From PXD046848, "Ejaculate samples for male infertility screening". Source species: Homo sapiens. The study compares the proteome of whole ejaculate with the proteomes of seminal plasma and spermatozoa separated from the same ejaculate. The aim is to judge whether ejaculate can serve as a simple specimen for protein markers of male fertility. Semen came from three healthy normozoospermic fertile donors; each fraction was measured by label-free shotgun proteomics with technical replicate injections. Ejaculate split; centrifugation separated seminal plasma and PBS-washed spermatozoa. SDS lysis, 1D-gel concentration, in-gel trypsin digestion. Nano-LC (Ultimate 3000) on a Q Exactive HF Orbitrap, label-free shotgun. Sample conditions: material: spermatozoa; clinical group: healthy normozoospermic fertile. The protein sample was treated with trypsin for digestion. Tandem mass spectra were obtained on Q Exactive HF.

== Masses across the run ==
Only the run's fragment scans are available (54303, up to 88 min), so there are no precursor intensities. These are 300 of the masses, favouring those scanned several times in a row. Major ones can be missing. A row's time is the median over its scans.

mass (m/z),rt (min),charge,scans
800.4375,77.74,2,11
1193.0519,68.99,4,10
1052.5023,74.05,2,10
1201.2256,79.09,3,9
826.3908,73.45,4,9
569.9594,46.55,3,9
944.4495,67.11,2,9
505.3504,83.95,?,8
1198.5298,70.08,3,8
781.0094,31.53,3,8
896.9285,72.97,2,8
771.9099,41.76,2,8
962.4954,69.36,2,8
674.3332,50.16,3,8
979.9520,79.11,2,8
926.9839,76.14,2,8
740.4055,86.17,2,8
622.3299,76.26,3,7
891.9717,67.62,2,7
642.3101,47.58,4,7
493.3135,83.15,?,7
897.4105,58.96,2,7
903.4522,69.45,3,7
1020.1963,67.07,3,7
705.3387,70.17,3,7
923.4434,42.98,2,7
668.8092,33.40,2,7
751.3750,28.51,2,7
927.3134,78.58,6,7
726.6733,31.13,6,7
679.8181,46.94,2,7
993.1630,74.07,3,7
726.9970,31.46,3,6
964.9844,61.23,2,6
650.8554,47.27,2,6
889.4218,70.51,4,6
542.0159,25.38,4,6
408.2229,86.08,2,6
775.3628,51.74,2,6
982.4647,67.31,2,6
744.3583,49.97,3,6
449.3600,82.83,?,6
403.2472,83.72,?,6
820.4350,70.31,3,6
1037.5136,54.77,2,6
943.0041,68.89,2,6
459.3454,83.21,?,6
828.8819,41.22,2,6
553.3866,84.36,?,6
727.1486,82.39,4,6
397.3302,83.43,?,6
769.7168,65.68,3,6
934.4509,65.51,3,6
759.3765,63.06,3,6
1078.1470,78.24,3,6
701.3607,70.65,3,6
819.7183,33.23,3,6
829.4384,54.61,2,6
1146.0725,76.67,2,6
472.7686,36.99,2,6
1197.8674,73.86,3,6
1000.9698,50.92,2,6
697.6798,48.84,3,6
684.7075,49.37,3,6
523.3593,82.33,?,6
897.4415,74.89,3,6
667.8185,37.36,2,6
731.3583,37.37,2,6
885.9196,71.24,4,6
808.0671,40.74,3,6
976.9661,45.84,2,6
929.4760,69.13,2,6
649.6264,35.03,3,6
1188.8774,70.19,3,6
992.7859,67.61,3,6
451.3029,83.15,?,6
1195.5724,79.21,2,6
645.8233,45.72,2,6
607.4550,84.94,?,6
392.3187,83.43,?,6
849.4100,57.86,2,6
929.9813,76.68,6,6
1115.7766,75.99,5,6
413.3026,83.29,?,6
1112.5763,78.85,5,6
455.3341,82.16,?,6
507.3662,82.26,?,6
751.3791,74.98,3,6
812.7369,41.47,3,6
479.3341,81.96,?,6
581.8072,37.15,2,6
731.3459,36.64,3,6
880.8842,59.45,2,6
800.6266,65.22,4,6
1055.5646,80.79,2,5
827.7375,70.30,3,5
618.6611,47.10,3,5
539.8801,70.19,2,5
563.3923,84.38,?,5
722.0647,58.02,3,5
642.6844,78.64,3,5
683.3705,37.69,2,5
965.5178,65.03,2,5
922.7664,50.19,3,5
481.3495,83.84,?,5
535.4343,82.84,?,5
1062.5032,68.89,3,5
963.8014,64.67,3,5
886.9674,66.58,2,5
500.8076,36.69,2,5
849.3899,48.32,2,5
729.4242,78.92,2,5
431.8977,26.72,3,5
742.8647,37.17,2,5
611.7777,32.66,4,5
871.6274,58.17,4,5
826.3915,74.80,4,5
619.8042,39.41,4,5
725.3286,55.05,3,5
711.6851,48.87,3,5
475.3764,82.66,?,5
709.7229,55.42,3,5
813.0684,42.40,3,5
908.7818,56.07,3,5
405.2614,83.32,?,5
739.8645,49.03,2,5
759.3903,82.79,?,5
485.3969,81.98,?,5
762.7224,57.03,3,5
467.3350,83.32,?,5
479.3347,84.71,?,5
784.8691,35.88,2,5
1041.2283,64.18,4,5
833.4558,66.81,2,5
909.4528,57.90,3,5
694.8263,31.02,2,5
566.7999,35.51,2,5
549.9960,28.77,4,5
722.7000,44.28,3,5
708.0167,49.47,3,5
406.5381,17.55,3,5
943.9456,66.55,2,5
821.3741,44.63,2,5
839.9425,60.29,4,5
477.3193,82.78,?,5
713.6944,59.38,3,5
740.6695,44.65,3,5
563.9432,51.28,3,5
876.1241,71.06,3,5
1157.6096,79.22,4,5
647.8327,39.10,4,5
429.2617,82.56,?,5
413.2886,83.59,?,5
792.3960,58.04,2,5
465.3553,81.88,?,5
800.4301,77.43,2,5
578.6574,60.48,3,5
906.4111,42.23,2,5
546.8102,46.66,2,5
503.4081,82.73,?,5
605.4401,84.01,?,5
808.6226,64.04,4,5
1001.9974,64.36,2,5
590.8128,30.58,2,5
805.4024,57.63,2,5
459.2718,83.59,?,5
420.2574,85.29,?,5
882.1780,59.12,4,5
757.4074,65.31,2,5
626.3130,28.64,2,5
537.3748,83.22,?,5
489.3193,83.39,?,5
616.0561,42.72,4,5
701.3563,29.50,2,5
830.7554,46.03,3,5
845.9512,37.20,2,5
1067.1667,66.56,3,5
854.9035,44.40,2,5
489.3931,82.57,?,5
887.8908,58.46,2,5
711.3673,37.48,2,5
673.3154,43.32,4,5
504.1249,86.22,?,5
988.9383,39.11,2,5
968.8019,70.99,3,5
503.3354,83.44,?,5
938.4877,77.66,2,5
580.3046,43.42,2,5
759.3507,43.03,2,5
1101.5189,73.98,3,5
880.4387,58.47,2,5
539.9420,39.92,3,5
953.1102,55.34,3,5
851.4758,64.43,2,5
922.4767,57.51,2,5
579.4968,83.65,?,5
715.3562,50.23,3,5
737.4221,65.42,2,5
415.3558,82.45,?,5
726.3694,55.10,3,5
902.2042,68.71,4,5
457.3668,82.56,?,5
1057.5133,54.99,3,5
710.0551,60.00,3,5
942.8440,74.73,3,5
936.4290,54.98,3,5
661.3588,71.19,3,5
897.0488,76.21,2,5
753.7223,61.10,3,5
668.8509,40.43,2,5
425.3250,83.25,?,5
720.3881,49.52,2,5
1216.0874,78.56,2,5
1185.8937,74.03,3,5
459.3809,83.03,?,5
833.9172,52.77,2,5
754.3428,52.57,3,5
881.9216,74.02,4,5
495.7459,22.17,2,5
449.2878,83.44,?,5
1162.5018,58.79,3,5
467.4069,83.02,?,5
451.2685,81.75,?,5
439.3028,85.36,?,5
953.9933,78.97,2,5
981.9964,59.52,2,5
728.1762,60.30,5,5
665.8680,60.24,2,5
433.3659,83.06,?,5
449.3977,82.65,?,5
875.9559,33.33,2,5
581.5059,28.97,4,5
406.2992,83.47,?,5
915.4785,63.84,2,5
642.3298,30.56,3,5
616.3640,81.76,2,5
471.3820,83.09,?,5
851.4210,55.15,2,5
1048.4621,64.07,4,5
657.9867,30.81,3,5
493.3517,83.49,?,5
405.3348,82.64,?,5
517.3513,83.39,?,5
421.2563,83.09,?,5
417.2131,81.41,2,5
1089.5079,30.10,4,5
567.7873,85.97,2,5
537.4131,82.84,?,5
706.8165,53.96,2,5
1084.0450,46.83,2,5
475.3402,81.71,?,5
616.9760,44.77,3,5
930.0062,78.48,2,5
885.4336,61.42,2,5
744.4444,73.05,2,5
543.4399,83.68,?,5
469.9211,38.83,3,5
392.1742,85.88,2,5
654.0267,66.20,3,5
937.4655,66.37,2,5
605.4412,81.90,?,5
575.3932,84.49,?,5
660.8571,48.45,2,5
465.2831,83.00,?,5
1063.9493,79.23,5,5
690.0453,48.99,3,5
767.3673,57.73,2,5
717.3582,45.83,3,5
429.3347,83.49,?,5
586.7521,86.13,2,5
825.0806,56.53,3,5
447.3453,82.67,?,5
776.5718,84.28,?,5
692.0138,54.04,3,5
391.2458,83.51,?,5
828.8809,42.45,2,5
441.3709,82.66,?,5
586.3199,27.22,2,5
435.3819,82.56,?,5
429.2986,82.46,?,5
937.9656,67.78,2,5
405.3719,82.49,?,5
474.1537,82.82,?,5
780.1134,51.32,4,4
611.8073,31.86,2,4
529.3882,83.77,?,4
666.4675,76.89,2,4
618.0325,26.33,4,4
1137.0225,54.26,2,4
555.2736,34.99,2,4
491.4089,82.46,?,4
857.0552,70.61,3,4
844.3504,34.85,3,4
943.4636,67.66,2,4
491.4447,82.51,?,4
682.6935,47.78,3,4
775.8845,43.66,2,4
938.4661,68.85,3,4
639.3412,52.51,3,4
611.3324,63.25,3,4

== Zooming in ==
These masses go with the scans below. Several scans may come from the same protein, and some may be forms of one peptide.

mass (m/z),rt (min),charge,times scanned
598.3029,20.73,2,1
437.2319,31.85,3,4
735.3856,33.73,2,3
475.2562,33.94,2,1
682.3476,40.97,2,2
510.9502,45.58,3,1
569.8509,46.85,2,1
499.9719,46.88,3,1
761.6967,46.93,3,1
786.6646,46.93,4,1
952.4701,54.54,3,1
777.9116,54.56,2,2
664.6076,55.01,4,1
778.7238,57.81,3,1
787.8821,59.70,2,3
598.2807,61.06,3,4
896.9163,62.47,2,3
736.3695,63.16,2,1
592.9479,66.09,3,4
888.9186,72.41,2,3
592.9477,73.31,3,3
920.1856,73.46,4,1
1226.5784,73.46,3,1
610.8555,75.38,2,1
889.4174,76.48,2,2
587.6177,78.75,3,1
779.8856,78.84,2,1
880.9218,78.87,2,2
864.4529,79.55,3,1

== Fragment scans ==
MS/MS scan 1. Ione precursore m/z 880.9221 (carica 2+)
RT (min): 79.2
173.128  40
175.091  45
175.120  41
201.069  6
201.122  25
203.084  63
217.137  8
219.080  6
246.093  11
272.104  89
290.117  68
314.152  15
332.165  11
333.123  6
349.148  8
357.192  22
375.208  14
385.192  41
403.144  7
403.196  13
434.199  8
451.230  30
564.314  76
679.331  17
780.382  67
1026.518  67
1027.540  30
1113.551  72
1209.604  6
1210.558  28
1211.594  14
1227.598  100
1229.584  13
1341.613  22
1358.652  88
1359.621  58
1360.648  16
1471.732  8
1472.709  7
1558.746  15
Peaks accounted for: [(173.13, "internal-SI-CO"), (175.09, "a2"), (175.12, "y1"), (201.07, "internal-MS-H2O"), (201.12, "internal-SI"), (203.08, "b2"), (219.08, "internal-MS"), (272.10, "b3-H2O"), (290.12, "b3"), (314.15, "internal-MSI-H2O"), (332.17, "internal-MSI"), (333.12, "internal-MNS"), (349.15, "internal-NSF"), (375.21, "a4"), (385.19, "b4-H2O"), (403.20, "b4"), (434.20, "y3-NH3"), (451.23, "y3"), (564.31, "y4"), (679.33, "y5"), (780.38, "y6"), (1026.52, "y8"), (1113.55, "y9"), (1209.60, "y10-H2O"), (1210.56, "y10-NH3"), (1227.60, "y10"), (1341.61, "y11-NH3"), (1358.65, "y11"), (1471.73, "y12"), (1558.75, "y13")]
Best hit: AMSIMNSFVTDIFER
Probability correct: 0.99

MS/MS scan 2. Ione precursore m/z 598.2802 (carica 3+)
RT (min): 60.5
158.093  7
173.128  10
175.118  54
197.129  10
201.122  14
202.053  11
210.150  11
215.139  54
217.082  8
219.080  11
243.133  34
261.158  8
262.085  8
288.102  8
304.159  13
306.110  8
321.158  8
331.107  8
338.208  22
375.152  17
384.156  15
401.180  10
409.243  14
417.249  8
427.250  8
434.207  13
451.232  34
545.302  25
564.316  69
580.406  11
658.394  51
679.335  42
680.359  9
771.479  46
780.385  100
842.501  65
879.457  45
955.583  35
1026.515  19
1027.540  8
Compared with scan 1, this peptide measures about 31.99 Da heavier. Shared peaks include scan 1's y1, y3, y4, y5, y6 and y8.
Peaks accounted for: [(158.09, "y1-NH3"), (173.13, "internal-SI-CO"), (175.12, "y1"), (201.12, "internal-SI"), (217.08, "internal-TD"), (219.08, "b2"), (261.16, "internal-IF"), (262.09, "internal-M(ox)N"), (288.10, "b3-H2O"), (304.16, "y2"), (306.11, "b3"), (401.18, "b4-H2O"), (434.21, "y3-NH3"), (451.23, "y3"), (564.32, "y4"), (679.34, "y5"), (780.39, "y6"), (879.46, "y7"), (1026.52, "y8")]
Best hit: AM(ox)SIM(ox)NSFVTDIFER
Probability correct: 0.99

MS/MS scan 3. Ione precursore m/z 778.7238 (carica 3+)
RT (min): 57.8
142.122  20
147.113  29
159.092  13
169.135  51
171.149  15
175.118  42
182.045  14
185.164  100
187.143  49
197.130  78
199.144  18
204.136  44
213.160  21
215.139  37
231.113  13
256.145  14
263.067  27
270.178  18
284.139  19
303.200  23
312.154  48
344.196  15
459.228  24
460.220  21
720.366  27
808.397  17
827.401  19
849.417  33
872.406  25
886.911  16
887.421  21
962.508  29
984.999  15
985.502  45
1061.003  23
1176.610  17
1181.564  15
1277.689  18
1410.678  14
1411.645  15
Peaks accounted for: [(175.12, "y1"), (185.16, "a2"), (213.16, "b2"), (270.18, "b3"), (459.23, "internal-VLMD"), (720.37, "y6"), (849.42, "y7"), (962.51, "y8"), (1061.00, "y19++"), (1176.61, "y10"), (1277.69, "y11")]
Best hit: LVGMENTSSHTTLIESVLMDR as its M+1 isotope
Probability correct: 0.90

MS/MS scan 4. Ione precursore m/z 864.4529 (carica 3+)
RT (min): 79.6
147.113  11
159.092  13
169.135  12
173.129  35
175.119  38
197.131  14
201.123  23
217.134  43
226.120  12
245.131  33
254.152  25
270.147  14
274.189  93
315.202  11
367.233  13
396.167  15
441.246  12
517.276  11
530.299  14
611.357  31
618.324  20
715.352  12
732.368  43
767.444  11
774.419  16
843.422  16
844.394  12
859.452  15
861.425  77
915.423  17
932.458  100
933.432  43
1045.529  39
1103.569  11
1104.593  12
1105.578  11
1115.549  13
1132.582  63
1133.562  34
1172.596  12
Peaks accounted for: [(169.14, "internal-VP-CO"), (173.13, "internal-SL-CO"), (175.12, "y1"), (197.13, "internal-VP"), (201.12, "internal-SL"), (217.13, "internal-PF-CO"), (245.13, "internal-PF"), (254.15, "b3"), (274.19, "y2"), (517.28, "y4"), (530.30, "internal-PVGLY"), (611.36, "internal-PFPVGL"), (618.32, "y5"), (715.35, "y6-NH3"), (732.37, "y6"), (767.44, "b8"), (844.39, "y7-NH3"), (861.43, "y7"), (915.42, "y8-NH3"), (932.46, "y8"), (1045.53, "y9"), (1115.55, "y10-NH3"), (1132.58, "y10")]
Best hit: GVPFPVGLYSLESISLAENTQDVR
Probability correct: 0.90

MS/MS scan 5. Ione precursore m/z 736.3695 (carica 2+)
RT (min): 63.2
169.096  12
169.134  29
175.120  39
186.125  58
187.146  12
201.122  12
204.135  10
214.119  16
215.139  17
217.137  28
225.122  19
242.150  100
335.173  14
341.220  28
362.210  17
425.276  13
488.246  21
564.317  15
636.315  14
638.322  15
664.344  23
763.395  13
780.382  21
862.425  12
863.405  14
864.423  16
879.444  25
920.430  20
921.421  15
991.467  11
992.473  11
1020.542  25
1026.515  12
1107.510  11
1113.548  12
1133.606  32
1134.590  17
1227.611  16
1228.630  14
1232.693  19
Against scan 1, the neutral mass is about 289.11 Da lighter. Recurring here: that scan's y1, y4, y6, y8, y9 and y10.
Peaks accounted for: [(175.12, "y1"), (217.14, "a2"), (564.32, "y4"), (780.38, "y6"), (862.43, "y7-NH3"), (879.44, "y7"), (1026.52, "y8"), (1113.55, "y9"), (1227.61, "y10")]
Best hit: IMNSFVTDIFER
Probability correct: 0.99

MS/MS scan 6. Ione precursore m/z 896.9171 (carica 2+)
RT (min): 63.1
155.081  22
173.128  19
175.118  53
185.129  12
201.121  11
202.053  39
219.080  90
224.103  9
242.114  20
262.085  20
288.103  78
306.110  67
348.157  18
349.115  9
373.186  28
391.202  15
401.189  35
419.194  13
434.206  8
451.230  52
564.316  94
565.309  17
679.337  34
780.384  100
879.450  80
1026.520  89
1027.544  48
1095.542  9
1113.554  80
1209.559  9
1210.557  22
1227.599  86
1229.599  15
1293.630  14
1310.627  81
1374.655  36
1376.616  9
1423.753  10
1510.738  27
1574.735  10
The same neutral mass as scan 2, at another charge, but 3 min later. Recurring here: that scan's b3, y1, y3, y4, y5, y6, y7 and y8.
Peaks accounted for: [(155.08, "b2-CH4SO"), (173.13, "internal-SI-CO"), (175.12, "y1"), (201.12, "internal-SI"), (219.08, "b2"), (242.11, "b3-CH4SO"), (262.09, "internal-M(ox)N"), (288.10, "b3-H2O"), (306.11, "b3"), (348.16, "internal-M(ox)SI"), (349.12, "internal-M(ox)NS"), (391.20, "a4"), (401.19, "b4-H2O"), (419.19, "b4"), (434.21, "y3-NH3"), (451.23, "y3"), (564.32, "y4"), (679.34, "y5"), (780.38, "y6"), (879.45, "y7"), (1026.52, "y8"), (1095.54, "y9-H2O"), (1113.55, "y9"), (1210.56, "y10-NH3"), (1227.60, "y10"), (1310.63, "y11-CH4SO"), (1510.74, "y13-CH4SO"), (1574.74, "y13")]
Best hit: AM(ox)SIM(ox)NSFVTDIFER
Probability correct: 0.99

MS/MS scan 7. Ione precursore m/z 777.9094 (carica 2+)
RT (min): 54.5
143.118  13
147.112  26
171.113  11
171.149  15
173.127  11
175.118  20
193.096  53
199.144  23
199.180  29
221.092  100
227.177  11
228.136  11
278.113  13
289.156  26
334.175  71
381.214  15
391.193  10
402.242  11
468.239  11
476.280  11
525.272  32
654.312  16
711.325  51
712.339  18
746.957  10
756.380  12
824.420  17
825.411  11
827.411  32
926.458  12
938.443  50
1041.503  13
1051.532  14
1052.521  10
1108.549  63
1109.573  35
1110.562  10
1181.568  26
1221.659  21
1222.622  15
Peaks accounted for: [(143.12, "internal-LG-CO"), (147.11, "y1"), (171.11, "internal-LG"), (193.10, "a2"), (221.09, "b2"), (228.14, "internal-IN"), (334.18, "b3"), (381.21, "y3"), (468.24, "y4"), (525.27, "y5"), (654.31, "y6"), (711.33, "y7"), (824.42, "y8"), (938.44, "y9"), (1051.53, "y10"), (1108.55, "y11"), (1221.66, "y12")]
Best hit: GYLLGINLGEGSYAK
Probability correct: 0.99

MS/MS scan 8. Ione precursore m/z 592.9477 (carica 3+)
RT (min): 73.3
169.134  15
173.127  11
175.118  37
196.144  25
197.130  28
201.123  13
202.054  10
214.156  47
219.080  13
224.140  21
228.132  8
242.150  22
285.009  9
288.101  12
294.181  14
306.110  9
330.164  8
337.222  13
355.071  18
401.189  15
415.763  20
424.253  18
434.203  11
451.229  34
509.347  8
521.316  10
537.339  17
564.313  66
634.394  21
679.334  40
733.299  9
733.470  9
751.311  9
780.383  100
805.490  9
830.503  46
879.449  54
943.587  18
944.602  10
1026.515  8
Relative to scan 2, the neutral mass is about 16.00 Da lighter. The peaks in common include that scan's b3, y1, y3, y4, y5, y6, y7 and y8.
Peaks accounted for: [(173.13, "internal-SI-CO"), (175.12, "y1"), (201.12, "internal-SI"), (219.08, "b2"), (288.10, "b3-H2O"), (306.11, "b3"), (330.16, "internal-TDI"), (401.19, "b4-H2O"), (434.20, "y3-NH3"), (451.23, "y3"), (564.31, "y4"), (679.33, "y5"), (733.30, "b7-H2O"), (751.31, "b7"), (780.38, "y6"), (879.45, "y7"), (1026.52, "y8")]
Best hit: AM(ox)SIMNSFVTDIFER
Probability correct: 0.99

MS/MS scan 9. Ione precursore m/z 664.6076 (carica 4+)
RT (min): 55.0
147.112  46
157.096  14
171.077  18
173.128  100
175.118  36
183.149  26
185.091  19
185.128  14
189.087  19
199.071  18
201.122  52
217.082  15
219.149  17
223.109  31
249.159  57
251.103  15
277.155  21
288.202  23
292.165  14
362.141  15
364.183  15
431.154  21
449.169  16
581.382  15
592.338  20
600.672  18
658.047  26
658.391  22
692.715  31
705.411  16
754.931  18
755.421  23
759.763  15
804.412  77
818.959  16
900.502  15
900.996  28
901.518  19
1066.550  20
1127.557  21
Peaks accounted for: [(147.11, "y1"), (189.09, "a2"), (199.07, "b2-H2O"), (217.08, "b2"), (362.14, "b3-H2O"), (364.18, "internal-YSI"), (449.17, "b4-H2O"), (592.34, "y6"), (600.67, "y16+++"), (692.72, "y18+++"), (754.93, "y14++"), (804.41, "y8"), (818.96, "y15++"), (900.50, "y16++")]
Best hit: ESYSIYIYKVLKQVHPDTGISSK
Probability correct: 0.90

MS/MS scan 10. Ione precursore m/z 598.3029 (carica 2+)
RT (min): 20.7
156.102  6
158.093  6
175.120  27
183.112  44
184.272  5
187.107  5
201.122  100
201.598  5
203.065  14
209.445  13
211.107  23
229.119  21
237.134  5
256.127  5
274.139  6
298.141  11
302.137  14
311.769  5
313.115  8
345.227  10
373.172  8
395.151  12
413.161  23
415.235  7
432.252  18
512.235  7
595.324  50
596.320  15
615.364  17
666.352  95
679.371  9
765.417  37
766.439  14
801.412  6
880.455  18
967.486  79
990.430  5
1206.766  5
Peaks accounted for: [(158.09, "y1-NH3"), (175.12, "y1"), (187.11, "internal-VS"), (201.12, "a2"), (203.07, "internal-SD"), (211.11, "b2-H2O"), (229.12, "b2"), (298.14, "b3-H2O"), (302.14, "internal-VSD"), (345.23, "y3"), (373.17, "internal-SDVA"), (413.16, "b4-H2O"), (415.24, "y4-NH3"), (432.25, "y4"), (512.24, "b5-H2O"), (595.32, "y5"), (666.35, "y6"), (765.42, "y7"), (880.46, "y8"), (967.49, "y9")]
Best hit: EVSDVAYSGIR
Probability correct: 0.99

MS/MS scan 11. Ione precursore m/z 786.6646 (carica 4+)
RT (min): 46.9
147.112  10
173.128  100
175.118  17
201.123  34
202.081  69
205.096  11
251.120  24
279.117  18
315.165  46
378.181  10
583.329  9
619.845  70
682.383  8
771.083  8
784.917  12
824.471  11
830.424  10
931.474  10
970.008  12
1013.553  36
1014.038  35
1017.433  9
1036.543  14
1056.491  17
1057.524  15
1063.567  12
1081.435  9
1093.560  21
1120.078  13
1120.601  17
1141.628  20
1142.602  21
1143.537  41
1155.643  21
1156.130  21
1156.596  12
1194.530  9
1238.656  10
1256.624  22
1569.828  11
Peaks accounted for: [(173.13, "a2"), (175.12, "y1"), (201.12, "b2"), (583.33, "y5"), (784.92, "y15++"), (824.47, "y8"), (1013.55, "y19++"), (1036.54, "y10"), (1093.56, "y11"), (1238.66, "y24-H2O++")]
Best hit: SIFGEDALANVSIEKPIHQGPDAAVTGHIR as its M+1 isotope
Probability correct: 0.55
Also possible: SIFGEDALAN(deam)VSIEKPIHQGPDAAVTGHIR, probability 0.10

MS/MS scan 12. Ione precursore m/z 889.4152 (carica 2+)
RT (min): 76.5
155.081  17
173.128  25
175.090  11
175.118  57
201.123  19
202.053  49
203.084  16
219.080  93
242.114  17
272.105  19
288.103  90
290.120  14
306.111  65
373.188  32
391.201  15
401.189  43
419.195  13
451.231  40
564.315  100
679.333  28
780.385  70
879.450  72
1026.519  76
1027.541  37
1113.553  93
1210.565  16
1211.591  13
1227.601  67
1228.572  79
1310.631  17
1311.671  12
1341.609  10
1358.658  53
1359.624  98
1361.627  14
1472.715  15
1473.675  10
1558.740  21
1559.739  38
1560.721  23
Relative to scan 8, this peptide measures about 0.99 Da heavier. Recurring here: that scan's b3, y1, y3, y4, y5, y6, y7 and y8.
Peaks accounted for: [(155.08, "b2-CH4SO"), (173.13, "internal-SI-CO"), (175.12, "y1"), (201.12, "internal-SI"), (219.08, "b2"), (242.11, "b3-CH4SO"), (288.10, "b3-H2O"), (306.11, "b3"), (391.20, "a4"), (401.19, "b4-H2O"), (419.20, "b4"), (451.23, "y3"), (564.32, "y4"), (679.33, "y5"), (780.39, "y6"), (879.45, "y7"), (1026.52, "y8"), (1113.55, "y9"), (1210.57, "y10-H2O"), (1228.57, "y10"), (1341.61, "y11-H2O"), (1359.62, "y11"), (1472.72, "y12"), (1559.74, "y13")]
Best hit: AM(ox)SIMN(deam)SFVTDIFER
Probability correct: 0.60
Also possible: AM(ox)SIMNSFVTDIFER as its M+1 isotope, probability 0.35

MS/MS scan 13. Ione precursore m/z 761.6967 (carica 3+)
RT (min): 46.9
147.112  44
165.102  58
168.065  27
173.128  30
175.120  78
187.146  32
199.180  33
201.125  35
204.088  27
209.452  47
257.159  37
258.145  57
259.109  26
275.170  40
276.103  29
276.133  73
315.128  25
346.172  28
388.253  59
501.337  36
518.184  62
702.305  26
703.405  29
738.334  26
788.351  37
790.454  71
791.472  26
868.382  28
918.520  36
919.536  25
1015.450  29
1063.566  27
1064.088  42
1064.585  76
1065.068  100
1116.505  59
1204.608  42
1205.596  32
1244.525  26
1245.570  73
Peaks accounted for: [(147.11, "y1"), (257.16, "y2-H2O"), (258.15, "y2-NH3"), (275.17, "y2"), (315.13, "b3"), (388.25, "y3"), (501.34, "y4"), (518.18, "b5-NH3"), (702.31, "b7-NH3"), (788.35, "b8-H2O"), (790.45, "y7")]
Best hit: QGEYGLASIC(cam)N(deam)GGGGASAMLIQK
Probability correct: 0.85

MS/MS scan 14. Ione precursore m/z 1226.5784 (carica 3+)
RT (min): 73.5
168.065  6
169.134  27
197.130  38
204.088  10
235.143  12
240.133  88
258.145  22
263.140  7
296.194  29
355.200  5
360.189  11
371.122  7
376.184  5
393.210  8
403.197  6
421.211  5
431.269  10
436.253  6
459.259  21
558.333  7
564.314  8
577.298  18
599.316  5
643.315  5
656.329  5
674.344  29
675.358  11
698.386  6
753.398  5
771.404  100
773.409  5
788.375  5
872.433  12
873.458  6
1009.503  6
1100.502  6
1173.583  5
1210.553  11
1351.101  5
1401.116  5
Peaks accounted for: [(169.13, "internal-PV-CO"), (197.13, "internal-PV"), (235.14, "internal-VY-CO"), (240.13, "b3-H2O"), (258.15, "b3"), (263.14, "internal-VY"), (360.19, "internal-VYP"), (393.21, "a4"), (403.20, "b4-H2O"), (421.21, "b4"), (459.26, "internal-VYPV"), (577.30, "y5"), (599.32, "b6-H2O"), (656.33, "y6-H2O"), (674.34, "y6"), (698.39, "b7-H2O"), (753.40, "y7-H2O"), (771.40, "y7"), (1009.50, "y9")]
Best hit: GTVYPVVYVDDSAILDC(cam)QFSEFYHTPPPGFEK
Probability correct: 0.60

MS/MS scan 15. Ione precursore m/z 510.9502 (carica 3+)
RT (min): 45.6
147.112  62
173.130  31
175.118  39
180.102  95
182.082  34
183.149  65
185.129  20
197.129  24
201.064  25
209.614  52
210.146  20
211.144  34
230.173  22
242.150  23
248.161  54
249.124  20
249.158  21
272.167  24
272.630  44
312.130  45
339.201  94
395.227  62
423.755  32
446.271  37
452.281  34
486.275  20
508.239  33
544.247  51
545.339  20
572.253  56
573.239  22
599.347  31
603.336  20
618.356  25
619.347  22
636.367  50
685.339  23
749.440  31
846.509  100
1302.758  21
Peaks accounted for: [(147.11, "y1"), (197.13, "b2-CH4SO"), (248.16, "y2"), (312.13, "internal-SSH"), (339.20, "internal-PIQ"), (395.23, "y3"), (423.76, "y7++"), (572.25, "b5"), (618.36, "y5-H2O"), (619.35, "y5-NH3"), (636.37, "y5"), (685.34, "b6"), (846.51, "y7")]
Best hit: LM(ox)SSHLPIQIFTK
Probability correct: 0.98

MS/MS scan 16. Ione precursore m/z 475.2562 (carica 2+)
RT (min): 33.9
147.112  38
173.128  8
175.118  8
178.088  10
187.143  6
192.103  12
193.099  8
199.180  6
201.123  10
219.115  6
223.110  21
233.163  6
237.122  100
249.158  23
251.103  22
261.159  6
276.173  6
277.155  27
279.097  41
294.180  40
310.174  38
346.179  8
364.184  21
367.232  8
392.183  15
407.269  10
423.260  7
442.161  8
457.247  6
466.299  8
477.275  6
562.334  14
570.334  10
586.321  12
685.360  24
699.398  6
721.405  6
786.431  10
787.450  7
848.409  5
Peaks accounted for: [(147.11, "y1"), (223.11, "a2"), (251.10, "b2"), (310.17, "y2"), (346.18, "b3-H2O"), (364.18, "b3"), (423.26, "y3"), (586.32, "y4"), (699.40, "y5"), (786.43, "y6")]
Best hit: YSIYIYK
Probability correct: 0.99

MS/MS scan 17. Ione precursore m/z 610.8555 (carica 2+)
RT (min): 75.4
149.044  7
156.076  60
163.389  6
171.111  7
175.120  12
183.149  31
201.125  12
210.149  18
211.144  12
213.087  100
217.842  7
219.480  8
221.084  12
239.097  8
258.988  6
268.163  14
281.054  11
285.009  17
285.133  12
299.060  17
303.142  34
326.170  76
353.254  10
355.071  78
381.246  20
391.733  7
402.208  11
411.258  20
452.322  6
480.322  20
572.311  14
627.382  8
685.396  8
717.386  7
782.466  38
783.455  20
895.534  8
Peaks accounted for: [(156.08, "y1"), (183.15, "a2"), (211.14, "b2"), (268.16, "internal-PIG"), (285.13, "y2-H2O"), (303.14, "y2"), (326.17, "b3"), (381.25, "internal-LPIG"), (391.73, "y7++"), (402.21, "y3"), (572.31, "y5"), (627.38, "internal-PIGLVF"), (685.40, "y6"), (782.47, "y7"), (895.53, "y8")]
Best hit: LPDLPIGLVFH
Probability correct: 0.99

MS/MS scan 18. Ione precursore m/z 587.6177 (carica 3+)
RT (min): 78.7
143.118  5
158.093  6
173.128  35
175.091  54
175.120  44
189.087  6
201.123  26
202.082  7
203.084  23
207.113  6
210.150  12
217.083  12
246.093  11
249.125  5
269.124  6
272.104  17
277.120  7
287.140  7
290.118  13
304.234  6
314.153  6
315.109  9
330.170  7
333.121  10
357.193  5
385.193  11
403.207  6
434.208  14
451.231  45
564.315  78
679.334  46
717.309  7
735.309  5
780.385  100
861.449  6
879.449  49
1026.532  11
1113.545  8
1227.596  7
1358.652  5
The same neutral mass as scan 1, in a different charge state and at about the same time. The peaks in common include scan 1's y3, y4, y5, y6, y8, y9, y10 and y11.
Peaks accounted for: [(158.09, "y1-NH3"), (173.13, "internal-SI-CO"), (175.09, "a2"), (175.12, "y1"), (189.09, "internal-TD-CO"), (201.12, "internal-SI"), (202.08, "internal-NS"), (203.08, "b2"), (217.08, "internal-TD"), (246.09, "internal-MN"), (249.13, "internal-FE-CO"), (272.10, "b3-H2O"), (277.12, "internal-FE"), (287.14, "y2-NH3"), (290.12, "b3"), (315.11, "internal-MNS-H2O"), (333.12, "internal-MNS"), (385.19, "b4-H2O"), (403.21, "b4"), (434.21, "y3-NH3"), (451.23, "y3"), (564.32, "y4"), (679.33, "y5"), (717.31, "b7-H2O"), (735.31, "b7"), (780.39, "y6"), (861.45, "y7-H2O"), (879.45, "y7"), (1026.53, "y8"), (1113.55, "y9"), (1227.60, "y10"), (1358.65, "y11")]
Best hit: AMSIMNSFVTDIFER
Probability correct: 0.99

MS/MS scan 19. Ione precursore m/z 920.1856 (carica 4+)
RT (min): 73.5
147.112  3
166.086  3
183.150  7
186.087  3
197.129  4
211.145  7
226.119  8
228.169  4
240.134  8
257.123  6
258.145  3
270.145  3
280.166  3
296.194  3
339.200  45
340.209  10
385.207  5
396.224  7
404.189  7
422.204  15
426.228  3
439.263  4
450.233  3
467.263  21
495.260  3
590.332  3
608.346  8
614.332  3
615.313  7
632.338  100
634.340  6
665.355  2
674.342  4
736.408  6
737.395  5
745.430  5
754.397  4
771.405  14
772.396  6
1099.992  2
Peaks accounted for: [(147.11, "y1"), (240.13, "b3-H2O"), (258.15, "b3"), (674.34, "y6"), (771.41, "y7"), (1099.99, "y18++")]
Best hit: GTVYPVVYVDDSAILDC(cam)QFSEFYHTPPPGFEK
Probability correct: 0.60

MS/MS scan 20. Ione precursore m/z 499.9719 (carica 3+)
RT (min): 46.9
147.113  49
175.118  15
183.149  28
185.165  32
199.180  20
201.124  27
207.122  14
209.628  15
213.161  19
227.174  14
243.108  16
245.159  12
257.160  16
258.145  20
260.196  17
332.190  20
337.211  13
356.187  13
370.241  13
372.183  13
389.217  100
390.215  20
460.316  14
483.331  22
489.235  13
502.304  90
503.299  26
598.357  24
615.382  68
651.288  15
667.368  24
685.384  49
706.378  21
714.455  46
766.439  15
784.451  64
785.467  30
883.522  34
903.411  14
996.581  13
Peaks accounted for: [(147.11, "y1"), (185.17, "internal-VI-CO"), (199.18, "internal-LL-CO"), (213.16, "internal-VI"), (227.17, "internal-LL"), (243.11, "internal-GGQ"), (257.16, "b3"), (258.15, "y2-NH3"), (332.19, "y3"), (370.24, "b4"), (372.18, "y4-NH3"), (389.22, "y4"), (483.33, "b5"), (502.30, "y5"), (598.36, "b6"), (615.38, "y6"), (667.37, "b7-H2O"), (685.38, "b7"), (714.46, "y7"), (766.44, "b8-H2O"), (784.45, "b8"), (883.52, "b9")]
Best hit: KGALLDSVVILGGQK
Probability correct: 0.99

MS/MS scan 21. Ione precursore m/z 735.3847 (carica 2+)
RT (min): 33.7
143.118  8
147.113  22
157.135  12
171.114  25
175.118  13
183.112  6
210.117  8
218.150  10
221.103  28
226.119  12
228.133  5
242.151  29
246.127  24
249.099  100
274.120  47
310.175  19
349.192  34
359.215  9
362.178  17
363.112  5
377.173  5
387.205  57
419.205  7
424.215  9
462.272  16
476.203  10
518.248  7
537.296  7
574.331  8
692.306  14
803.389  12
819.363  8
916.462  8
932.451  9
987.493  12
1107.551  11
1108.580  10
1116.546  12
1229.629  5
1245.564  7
Peaks accounted for: [(147.11, "y1"), (221.10, "a2"), (249.10, "b2"), (362.18, "b3"), (1108.58, "y8")]
Best hit: (pyro)-QHIYQRC(cam)IQLK
Probability correct: 0.80

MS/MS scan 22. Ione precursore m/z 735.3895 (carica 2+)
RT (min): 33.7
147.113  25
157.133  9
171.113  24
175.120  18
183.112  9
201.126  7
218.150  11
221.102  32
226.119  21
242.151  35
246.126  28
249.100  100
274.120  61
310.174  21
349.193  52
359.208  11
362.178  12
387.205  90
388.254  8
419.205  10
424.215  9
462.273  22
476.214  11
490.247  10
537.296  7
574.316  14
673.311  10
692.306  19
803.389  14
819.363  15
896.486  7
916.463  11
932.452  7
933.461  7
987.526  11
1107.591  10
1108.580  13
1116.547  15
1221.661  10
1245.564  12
Peaks accounted for: [(147.11, "y1"), (221.10, "a2"), (249.10, "b2"), (362.18, "b3"), (388.25, "y3"), (476.21, "b7-H2O++"), (1108.58, "y8"), (1221.66, "y9")]
Best hit: (pyro)-QHIYQRC(cam)IQLK
Probability correct: 0.90
Further peaks fit a co-eluting peptide: VAAIEALNDGELQK (2+), giving b2 171.11, y5 574.32, y7 803.39, y8 916.46, y10 1116.55

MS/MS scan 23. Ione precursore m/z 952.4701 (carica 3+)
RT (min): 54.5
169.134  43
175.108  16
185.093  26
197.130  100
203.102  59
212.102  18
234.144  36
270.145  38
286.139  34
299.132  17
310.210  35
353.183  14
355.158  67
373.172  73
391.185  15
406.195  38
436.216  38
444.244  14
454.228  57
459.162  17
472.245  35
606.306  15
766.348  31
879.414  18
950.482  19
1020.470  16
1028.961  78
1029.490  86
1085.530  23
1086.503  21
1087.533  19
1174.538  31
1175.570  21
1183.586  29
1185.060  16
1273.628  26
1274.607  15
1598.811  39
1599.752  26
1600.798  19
Peaks accounted for: [(169.13, "internal-VP-CO"), (175.11, "a2"), (185.09, "b2-H2O"), (197.13, "internal-VP"), (203.10, "b2"), (212.10, "internal-PN"), (234.14, "y2"), (286.14, "b3-H2O"), (373.17, "b4-H2O"), (391.19, "b4"), (406.20, "y4"), (472.25, "b5-H2O"), (606.31, "y6"), (766.35, "y7"), (879.41, "y8"), (1020.47, "y19-NH3++"), (1028.96, "y19++"), (1085.53, "y20++"), (1087.53, "y10"), (1174.54, "y11"), (1183.59, "y22++"), (1273.63, "y12"), (1598.81, "y15")]
Best hit: TTTSVPVLPNSC(cam)PLDVSHAIC(cam)SIGDSK
Probability correct: 0.99

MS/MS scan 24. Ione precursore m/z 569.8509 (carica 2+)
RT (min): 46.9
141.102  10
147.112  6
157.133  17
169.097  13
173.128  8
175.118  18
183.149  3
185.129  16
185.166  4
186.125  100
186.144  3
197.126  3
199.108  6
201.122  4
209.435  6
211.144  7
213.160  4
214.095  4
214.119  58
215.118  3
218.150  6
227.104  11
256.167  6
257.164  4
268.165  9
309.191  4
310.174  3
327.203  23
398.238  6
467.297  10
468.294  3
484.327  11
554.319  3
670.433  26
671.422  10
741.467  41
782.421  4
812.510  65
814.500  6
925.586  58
Peaks accounted for: [(157.13, "internal-LA-CO"), (175.12, "y1"), (183.15, "internal-PL-CO"), (185.13, "internal-LA"), (185.17, "internal-VL-CO"), (186.13, "a2"), (211.14, "internal-PL"), (213.16, "internal-VL"), (214.12, "b2"), (256.17, "internal-LAA"), (257.16, "y2-NH3"), (309.19, "b3-H2O"), (310.17, "b3-NH3"), (327.20, "b3"), (398.24, "b4"), (467.30, "y4-NH3"), (484.33, "y4"), (554.32, "y5-NH3"), (670.43, "y6"), (741.47, "y7"), (812.51, "y8"), (925.59, "y9")]
Best hit: NVLAAVSPLVR
Probability correct: 0.99

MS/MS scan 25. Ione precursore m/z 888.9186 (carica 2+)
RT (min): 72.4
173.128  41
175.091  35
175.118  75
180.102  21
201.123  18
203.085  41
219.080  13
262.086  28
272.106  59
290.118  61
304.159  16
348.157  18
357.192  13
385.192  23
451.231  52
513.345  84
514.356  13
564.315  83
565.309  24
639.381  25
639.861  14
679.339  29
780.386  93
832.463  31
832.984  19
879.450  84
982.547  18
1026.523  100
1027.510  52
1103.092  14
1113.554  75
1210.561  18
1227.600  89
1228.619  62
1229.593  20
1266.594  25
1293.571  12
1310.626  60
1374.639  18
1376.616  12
Same neutral mass as scan 8, at another charge. A modification may sit on another residue here, which would move the fragments between the two sites. The peaks in common include scan 8's y1, y3, y4, y5, y6, y7 and y8.
Peaks accounted for: [(173.13, "internal-SI-CO"), (175.09, "a2"), (175.12, "y1"), (201.12, "internal-SI"), (203.09, "b2"), (219.08, "internal-MS"), (262.09, "internal-M(ox)N"), (272.11, "b3-H2O"), (290.12, "b3"), (304.16, "y2"), (348.16, "internal-SIM(ox)"), (385.19, "b4-H2O"), (451.23, "y3"), (564.32, "y4"), (679.34, "y5"), (780.39, "y6"), (879.45, "y7"), (1026.52, "y8"), (1113.55, "y9"), (1210.56, "y10-NH3"), (1227.60, "y10"), (1310.63, "y11-CH4SO"), (1374.64, "y11")]
Best hit: AMSIM(ox)NSFVTDIFER
Probability correct: 0.99

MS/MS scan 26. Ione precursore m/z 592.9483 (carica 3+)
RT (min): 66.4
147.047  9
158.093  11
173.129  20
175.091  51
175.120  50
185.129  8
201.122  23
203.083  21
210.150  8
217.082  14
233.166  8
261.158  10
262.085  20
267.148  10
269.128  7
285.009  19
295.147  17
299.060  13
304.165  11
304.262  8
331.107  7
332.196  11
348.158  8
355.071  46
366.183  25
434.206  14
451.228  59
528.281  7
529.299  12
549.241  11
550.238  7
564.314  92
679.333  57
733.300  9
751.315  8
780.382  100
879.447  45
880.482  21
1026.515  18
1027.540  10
Same neutral mass as scan 25, at another charge, but 6 min earlier. Recurring here: scan 25's y1, y2, y3, y4, y5, y6, y7 and y8.
Peaks accounted for: [(158.09, "y1-NH3"), (173.13, "internal-SI-CO"), (175.09, "a2"), (175.12, "y1"), (201.12, "internal-SI"), (203.08, "b2"), (217.08, "internal-TD"), (261.16, "internal-IF"), (262.09, "internal-M(ox)N"), (304.17, "y2"), (348.16, "internal-SIM(ox)"), (434.21, "y3-NH3"), (451.23, "y3"), (550.24, "b5"), (564.31, "y4"), (679.33, "y5"), (733.30, "b7-H2O"), (751.32, "b7"), (780.38, "y6"), (879.45, "y7"), (1026.52, "y8")]
Best hit: AMSIM(ox)NSFVTDIFER
Probability correct: 0.95

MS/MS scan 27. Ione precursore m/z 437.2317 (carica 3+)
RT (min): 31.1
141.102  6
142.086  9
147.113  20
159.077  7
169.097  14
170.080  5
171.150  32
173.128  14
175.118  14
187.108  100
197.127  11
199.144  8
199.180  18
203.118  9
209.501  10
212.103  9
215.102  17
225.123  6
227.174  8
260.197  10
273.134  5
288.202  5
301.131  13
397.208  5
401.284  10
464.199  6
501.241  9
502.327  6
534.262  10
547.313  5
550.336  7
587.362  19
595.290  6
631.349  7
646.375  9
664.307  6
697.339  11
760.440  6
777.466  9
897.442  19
Peaks accounted for: [(147.11, "y1"), (187.11, "a2"), (215.10, "b2"), (397.21, "y3"), (501.24, "internal-SLYH"), (534.26, "y4"), (697.34, "y5"), (897.44, "y7")]
Best hit: DVVVSLYHYSK
Probability correct: 0.99

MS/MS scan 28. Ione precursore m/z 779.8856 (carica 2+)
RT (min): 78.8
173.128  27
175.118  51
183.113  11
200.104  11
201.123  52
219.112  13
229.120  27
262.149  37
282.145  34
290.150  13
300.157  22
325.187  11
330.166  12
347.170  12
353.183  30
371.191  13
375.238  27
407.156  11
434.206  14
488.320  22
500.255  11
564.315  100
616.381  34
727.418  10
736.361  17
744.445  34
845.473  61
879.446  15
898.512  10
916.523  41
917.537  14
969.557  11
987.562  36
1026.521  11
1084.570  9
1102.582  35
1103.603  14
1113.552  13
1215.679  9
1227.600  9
Compared with scan 5, the neutral mass is about 87.03 Da heavier. The peaks in common include that scan's y1, y4, y7, y8, y9 and y10.
Peaks accounted for: [(173.13, "a2"), (175.12, "y1"), (183.11, "b2-H2O"), (201.12, "b2"), (330.17, "internal-TDI"), (434.21, "y3-NH3"), (564.32, "y4"), (736.36, "y12++"), (879.45, "y7"), (1026.52, "y8"), (1113.55, "y9"), (1227.60, "y10")]
Best hit: SIMNSFVTDIFER
Probability correct: 0.99

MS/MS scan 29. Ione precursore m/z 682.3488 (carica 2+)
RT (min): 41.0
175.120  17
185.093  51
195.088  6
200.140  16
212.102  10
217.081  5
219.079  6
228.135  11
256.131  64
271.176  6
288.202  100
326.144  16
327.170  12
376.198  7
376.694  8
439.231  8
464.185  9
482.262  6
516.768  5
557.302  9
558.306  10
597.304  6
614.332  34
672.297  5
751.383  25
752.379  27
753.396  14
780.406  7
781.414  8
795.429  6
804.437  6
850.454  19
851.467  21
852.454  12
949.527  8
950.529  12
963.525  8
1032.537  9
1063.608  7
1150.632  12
Peaks accounted for: [(219.08, "b2"), (516.77, "y10++"), (804.44, "y8"), (1032.54, "y10")]
Best hit: MSIPMDGTAVITK
Probability correct: 0.90

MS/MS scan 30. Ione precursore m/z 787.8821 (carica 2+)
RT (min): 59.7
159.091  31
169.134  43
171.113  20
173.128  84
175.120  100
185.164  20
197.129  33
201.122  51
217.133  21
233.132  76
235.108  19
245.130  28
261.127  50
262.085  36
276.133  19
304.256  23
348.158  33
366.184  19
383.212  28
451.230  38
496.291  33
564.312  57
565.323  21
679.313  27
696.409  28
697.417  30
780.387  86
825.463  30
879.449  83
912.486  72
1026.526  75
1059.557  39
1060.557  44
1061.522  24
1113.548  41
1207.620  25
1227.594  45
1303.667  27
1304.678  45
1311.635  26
Compared with scan 28, this peptide measures about 15.99 Da heavier. Recurring here: scan 28's b2, y1, y4, y7, y8, y9 and y10.
Peaks accounted for: [(173.13, "a2"), (175.12, "y1"), (201.12, "b2"), (233.13, "internal-IM(ox)-CO"), (235.11, "internal-SF"), (261.13, "internal-IM(ox)"), (262.09, "internal-M(ox)N"), (348.16, "b3"), (451.23, "y3"), (564.31, "y4"), (679.31, "y11-NH3++"), (780.39, "y6"), (879.45, "y7"), (1026.53, "y8"), (1113.55, "y9"), (1227.59, "y10")]
Best hit: SIM(ox)NSFVTDIFER
Probability correct: 0.99

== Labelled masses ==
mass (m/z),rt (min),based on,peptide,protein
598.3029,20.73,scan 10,EVSDVAYSGIR,CCIN
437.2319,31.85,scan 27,DVVVSLYHYSK,SULT2B1
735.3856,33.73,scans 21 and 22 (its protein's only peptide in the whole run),(pyro)-QHIYQRC(cam)IQLK,NPHP1 (rests on one peptide)
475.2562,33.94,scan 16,YSIYIYK,H2BC1
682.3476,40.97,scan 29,MSIPMDGTAVITK,CCIN
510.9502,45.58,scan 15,LM(ox)SSHLPIQIFTK,SULT2B1
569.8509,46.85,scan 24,NVLAAVSPLVR,CCIN
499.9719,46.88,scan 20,KGALLDSVVILGGQK,CCIN
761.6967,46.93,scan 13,QGEYGLASIC(cam)N(deam)GGGGASAMLIQK,ACAT1
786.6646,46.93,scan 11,SIFGEDALANVSIEKPIHQGPDAAVTGHIR as its M+1 isotope (uncertain),"COPB1, if the peptide is right"
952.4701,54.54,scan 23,TTTSVPVLPNSC(cam)PLDVSHAIC(cam)SIGDSK,CCIN
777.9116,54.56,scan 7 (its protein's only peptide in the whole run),GYLLGINLGEGSYAK,TSSK1B (rests on one peptide)
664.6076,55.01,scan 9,ESYSIYIYKVLKQVHPDTGISSK,H2BC1
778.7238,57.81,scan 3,LVGMENTSSHTTLIESVLMDR as its M+1 isotope,CCIN
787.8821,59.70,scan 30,SIM(ox)NSFVTDIFER,H2BC1
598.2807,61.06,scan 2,AM(ox)SIM(ox)NSFVTDIFER,H2BC1
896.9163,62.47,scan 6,AM(ox)SIM(ox)NSFVTDIFER,H2BC1
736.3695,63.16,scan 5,IMNSFVTDIFER,H2BC1
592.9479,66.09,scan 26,AMSIM(ox)NSFVTDIFER,H2BC1
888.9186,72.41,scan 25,AMSIM(ox)NSFVTDIFER,H2BC1
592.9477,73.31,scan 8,AM(ox)SIMNSFVTDIFER,H2BC1
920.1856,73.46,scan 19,GTVYPVVYVDDSAILDC(cam)QFSEFYHTPPPGFEK (uncertain),"SPRYD7, if the peptide is right"
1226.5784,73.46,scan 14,GTVYPVVYVDDSAILDC(cam)QFSEFYHTPPPGFEK (uncertain),"SPRYD7, if the peptide is right"
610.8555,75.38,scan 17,LPDLPIGLVFH,CCIN
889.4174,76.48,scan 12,AM(ox)SIMN(deam)SFVTDIFER (uncertain),H2BC1
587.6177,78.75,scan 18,AMSIMNSFVTDIFER,H2BC1
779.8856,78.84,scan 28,SIMNSFVTDIFER,H2BC1
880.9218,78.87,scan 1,AMSIMNSFVTDIFER,H2BC1
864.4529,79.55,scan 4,GVPFPVGLYSLESISLAENTQDVR,SULT2B1

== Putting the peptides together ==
- Scans 1, 2, 5, 6, 8, 9, 12, 16, 18, 25, 26, 28 and 30: 5 peptides of Histone H2B type 1-A (H2BC1, Q96A08). These scans cover residues 37-74 of its 127 residues.
- Scans 3, 10, 17, 20, 23, 24 and 29: 7 peptides of Calicin (CCIN, Q13939). These scans cover residues 44-54, 147-157, 240-260, 274-288, 358-368, 409-421 and 500-526 of its 588 residues.
- Scans 4, 15 and 27: 3 peptides of Sulfotransferase 2B1 (SULT2B1, O00204). These scans cover residues 36-59, 121-133 and 151-161 of its 365 residues.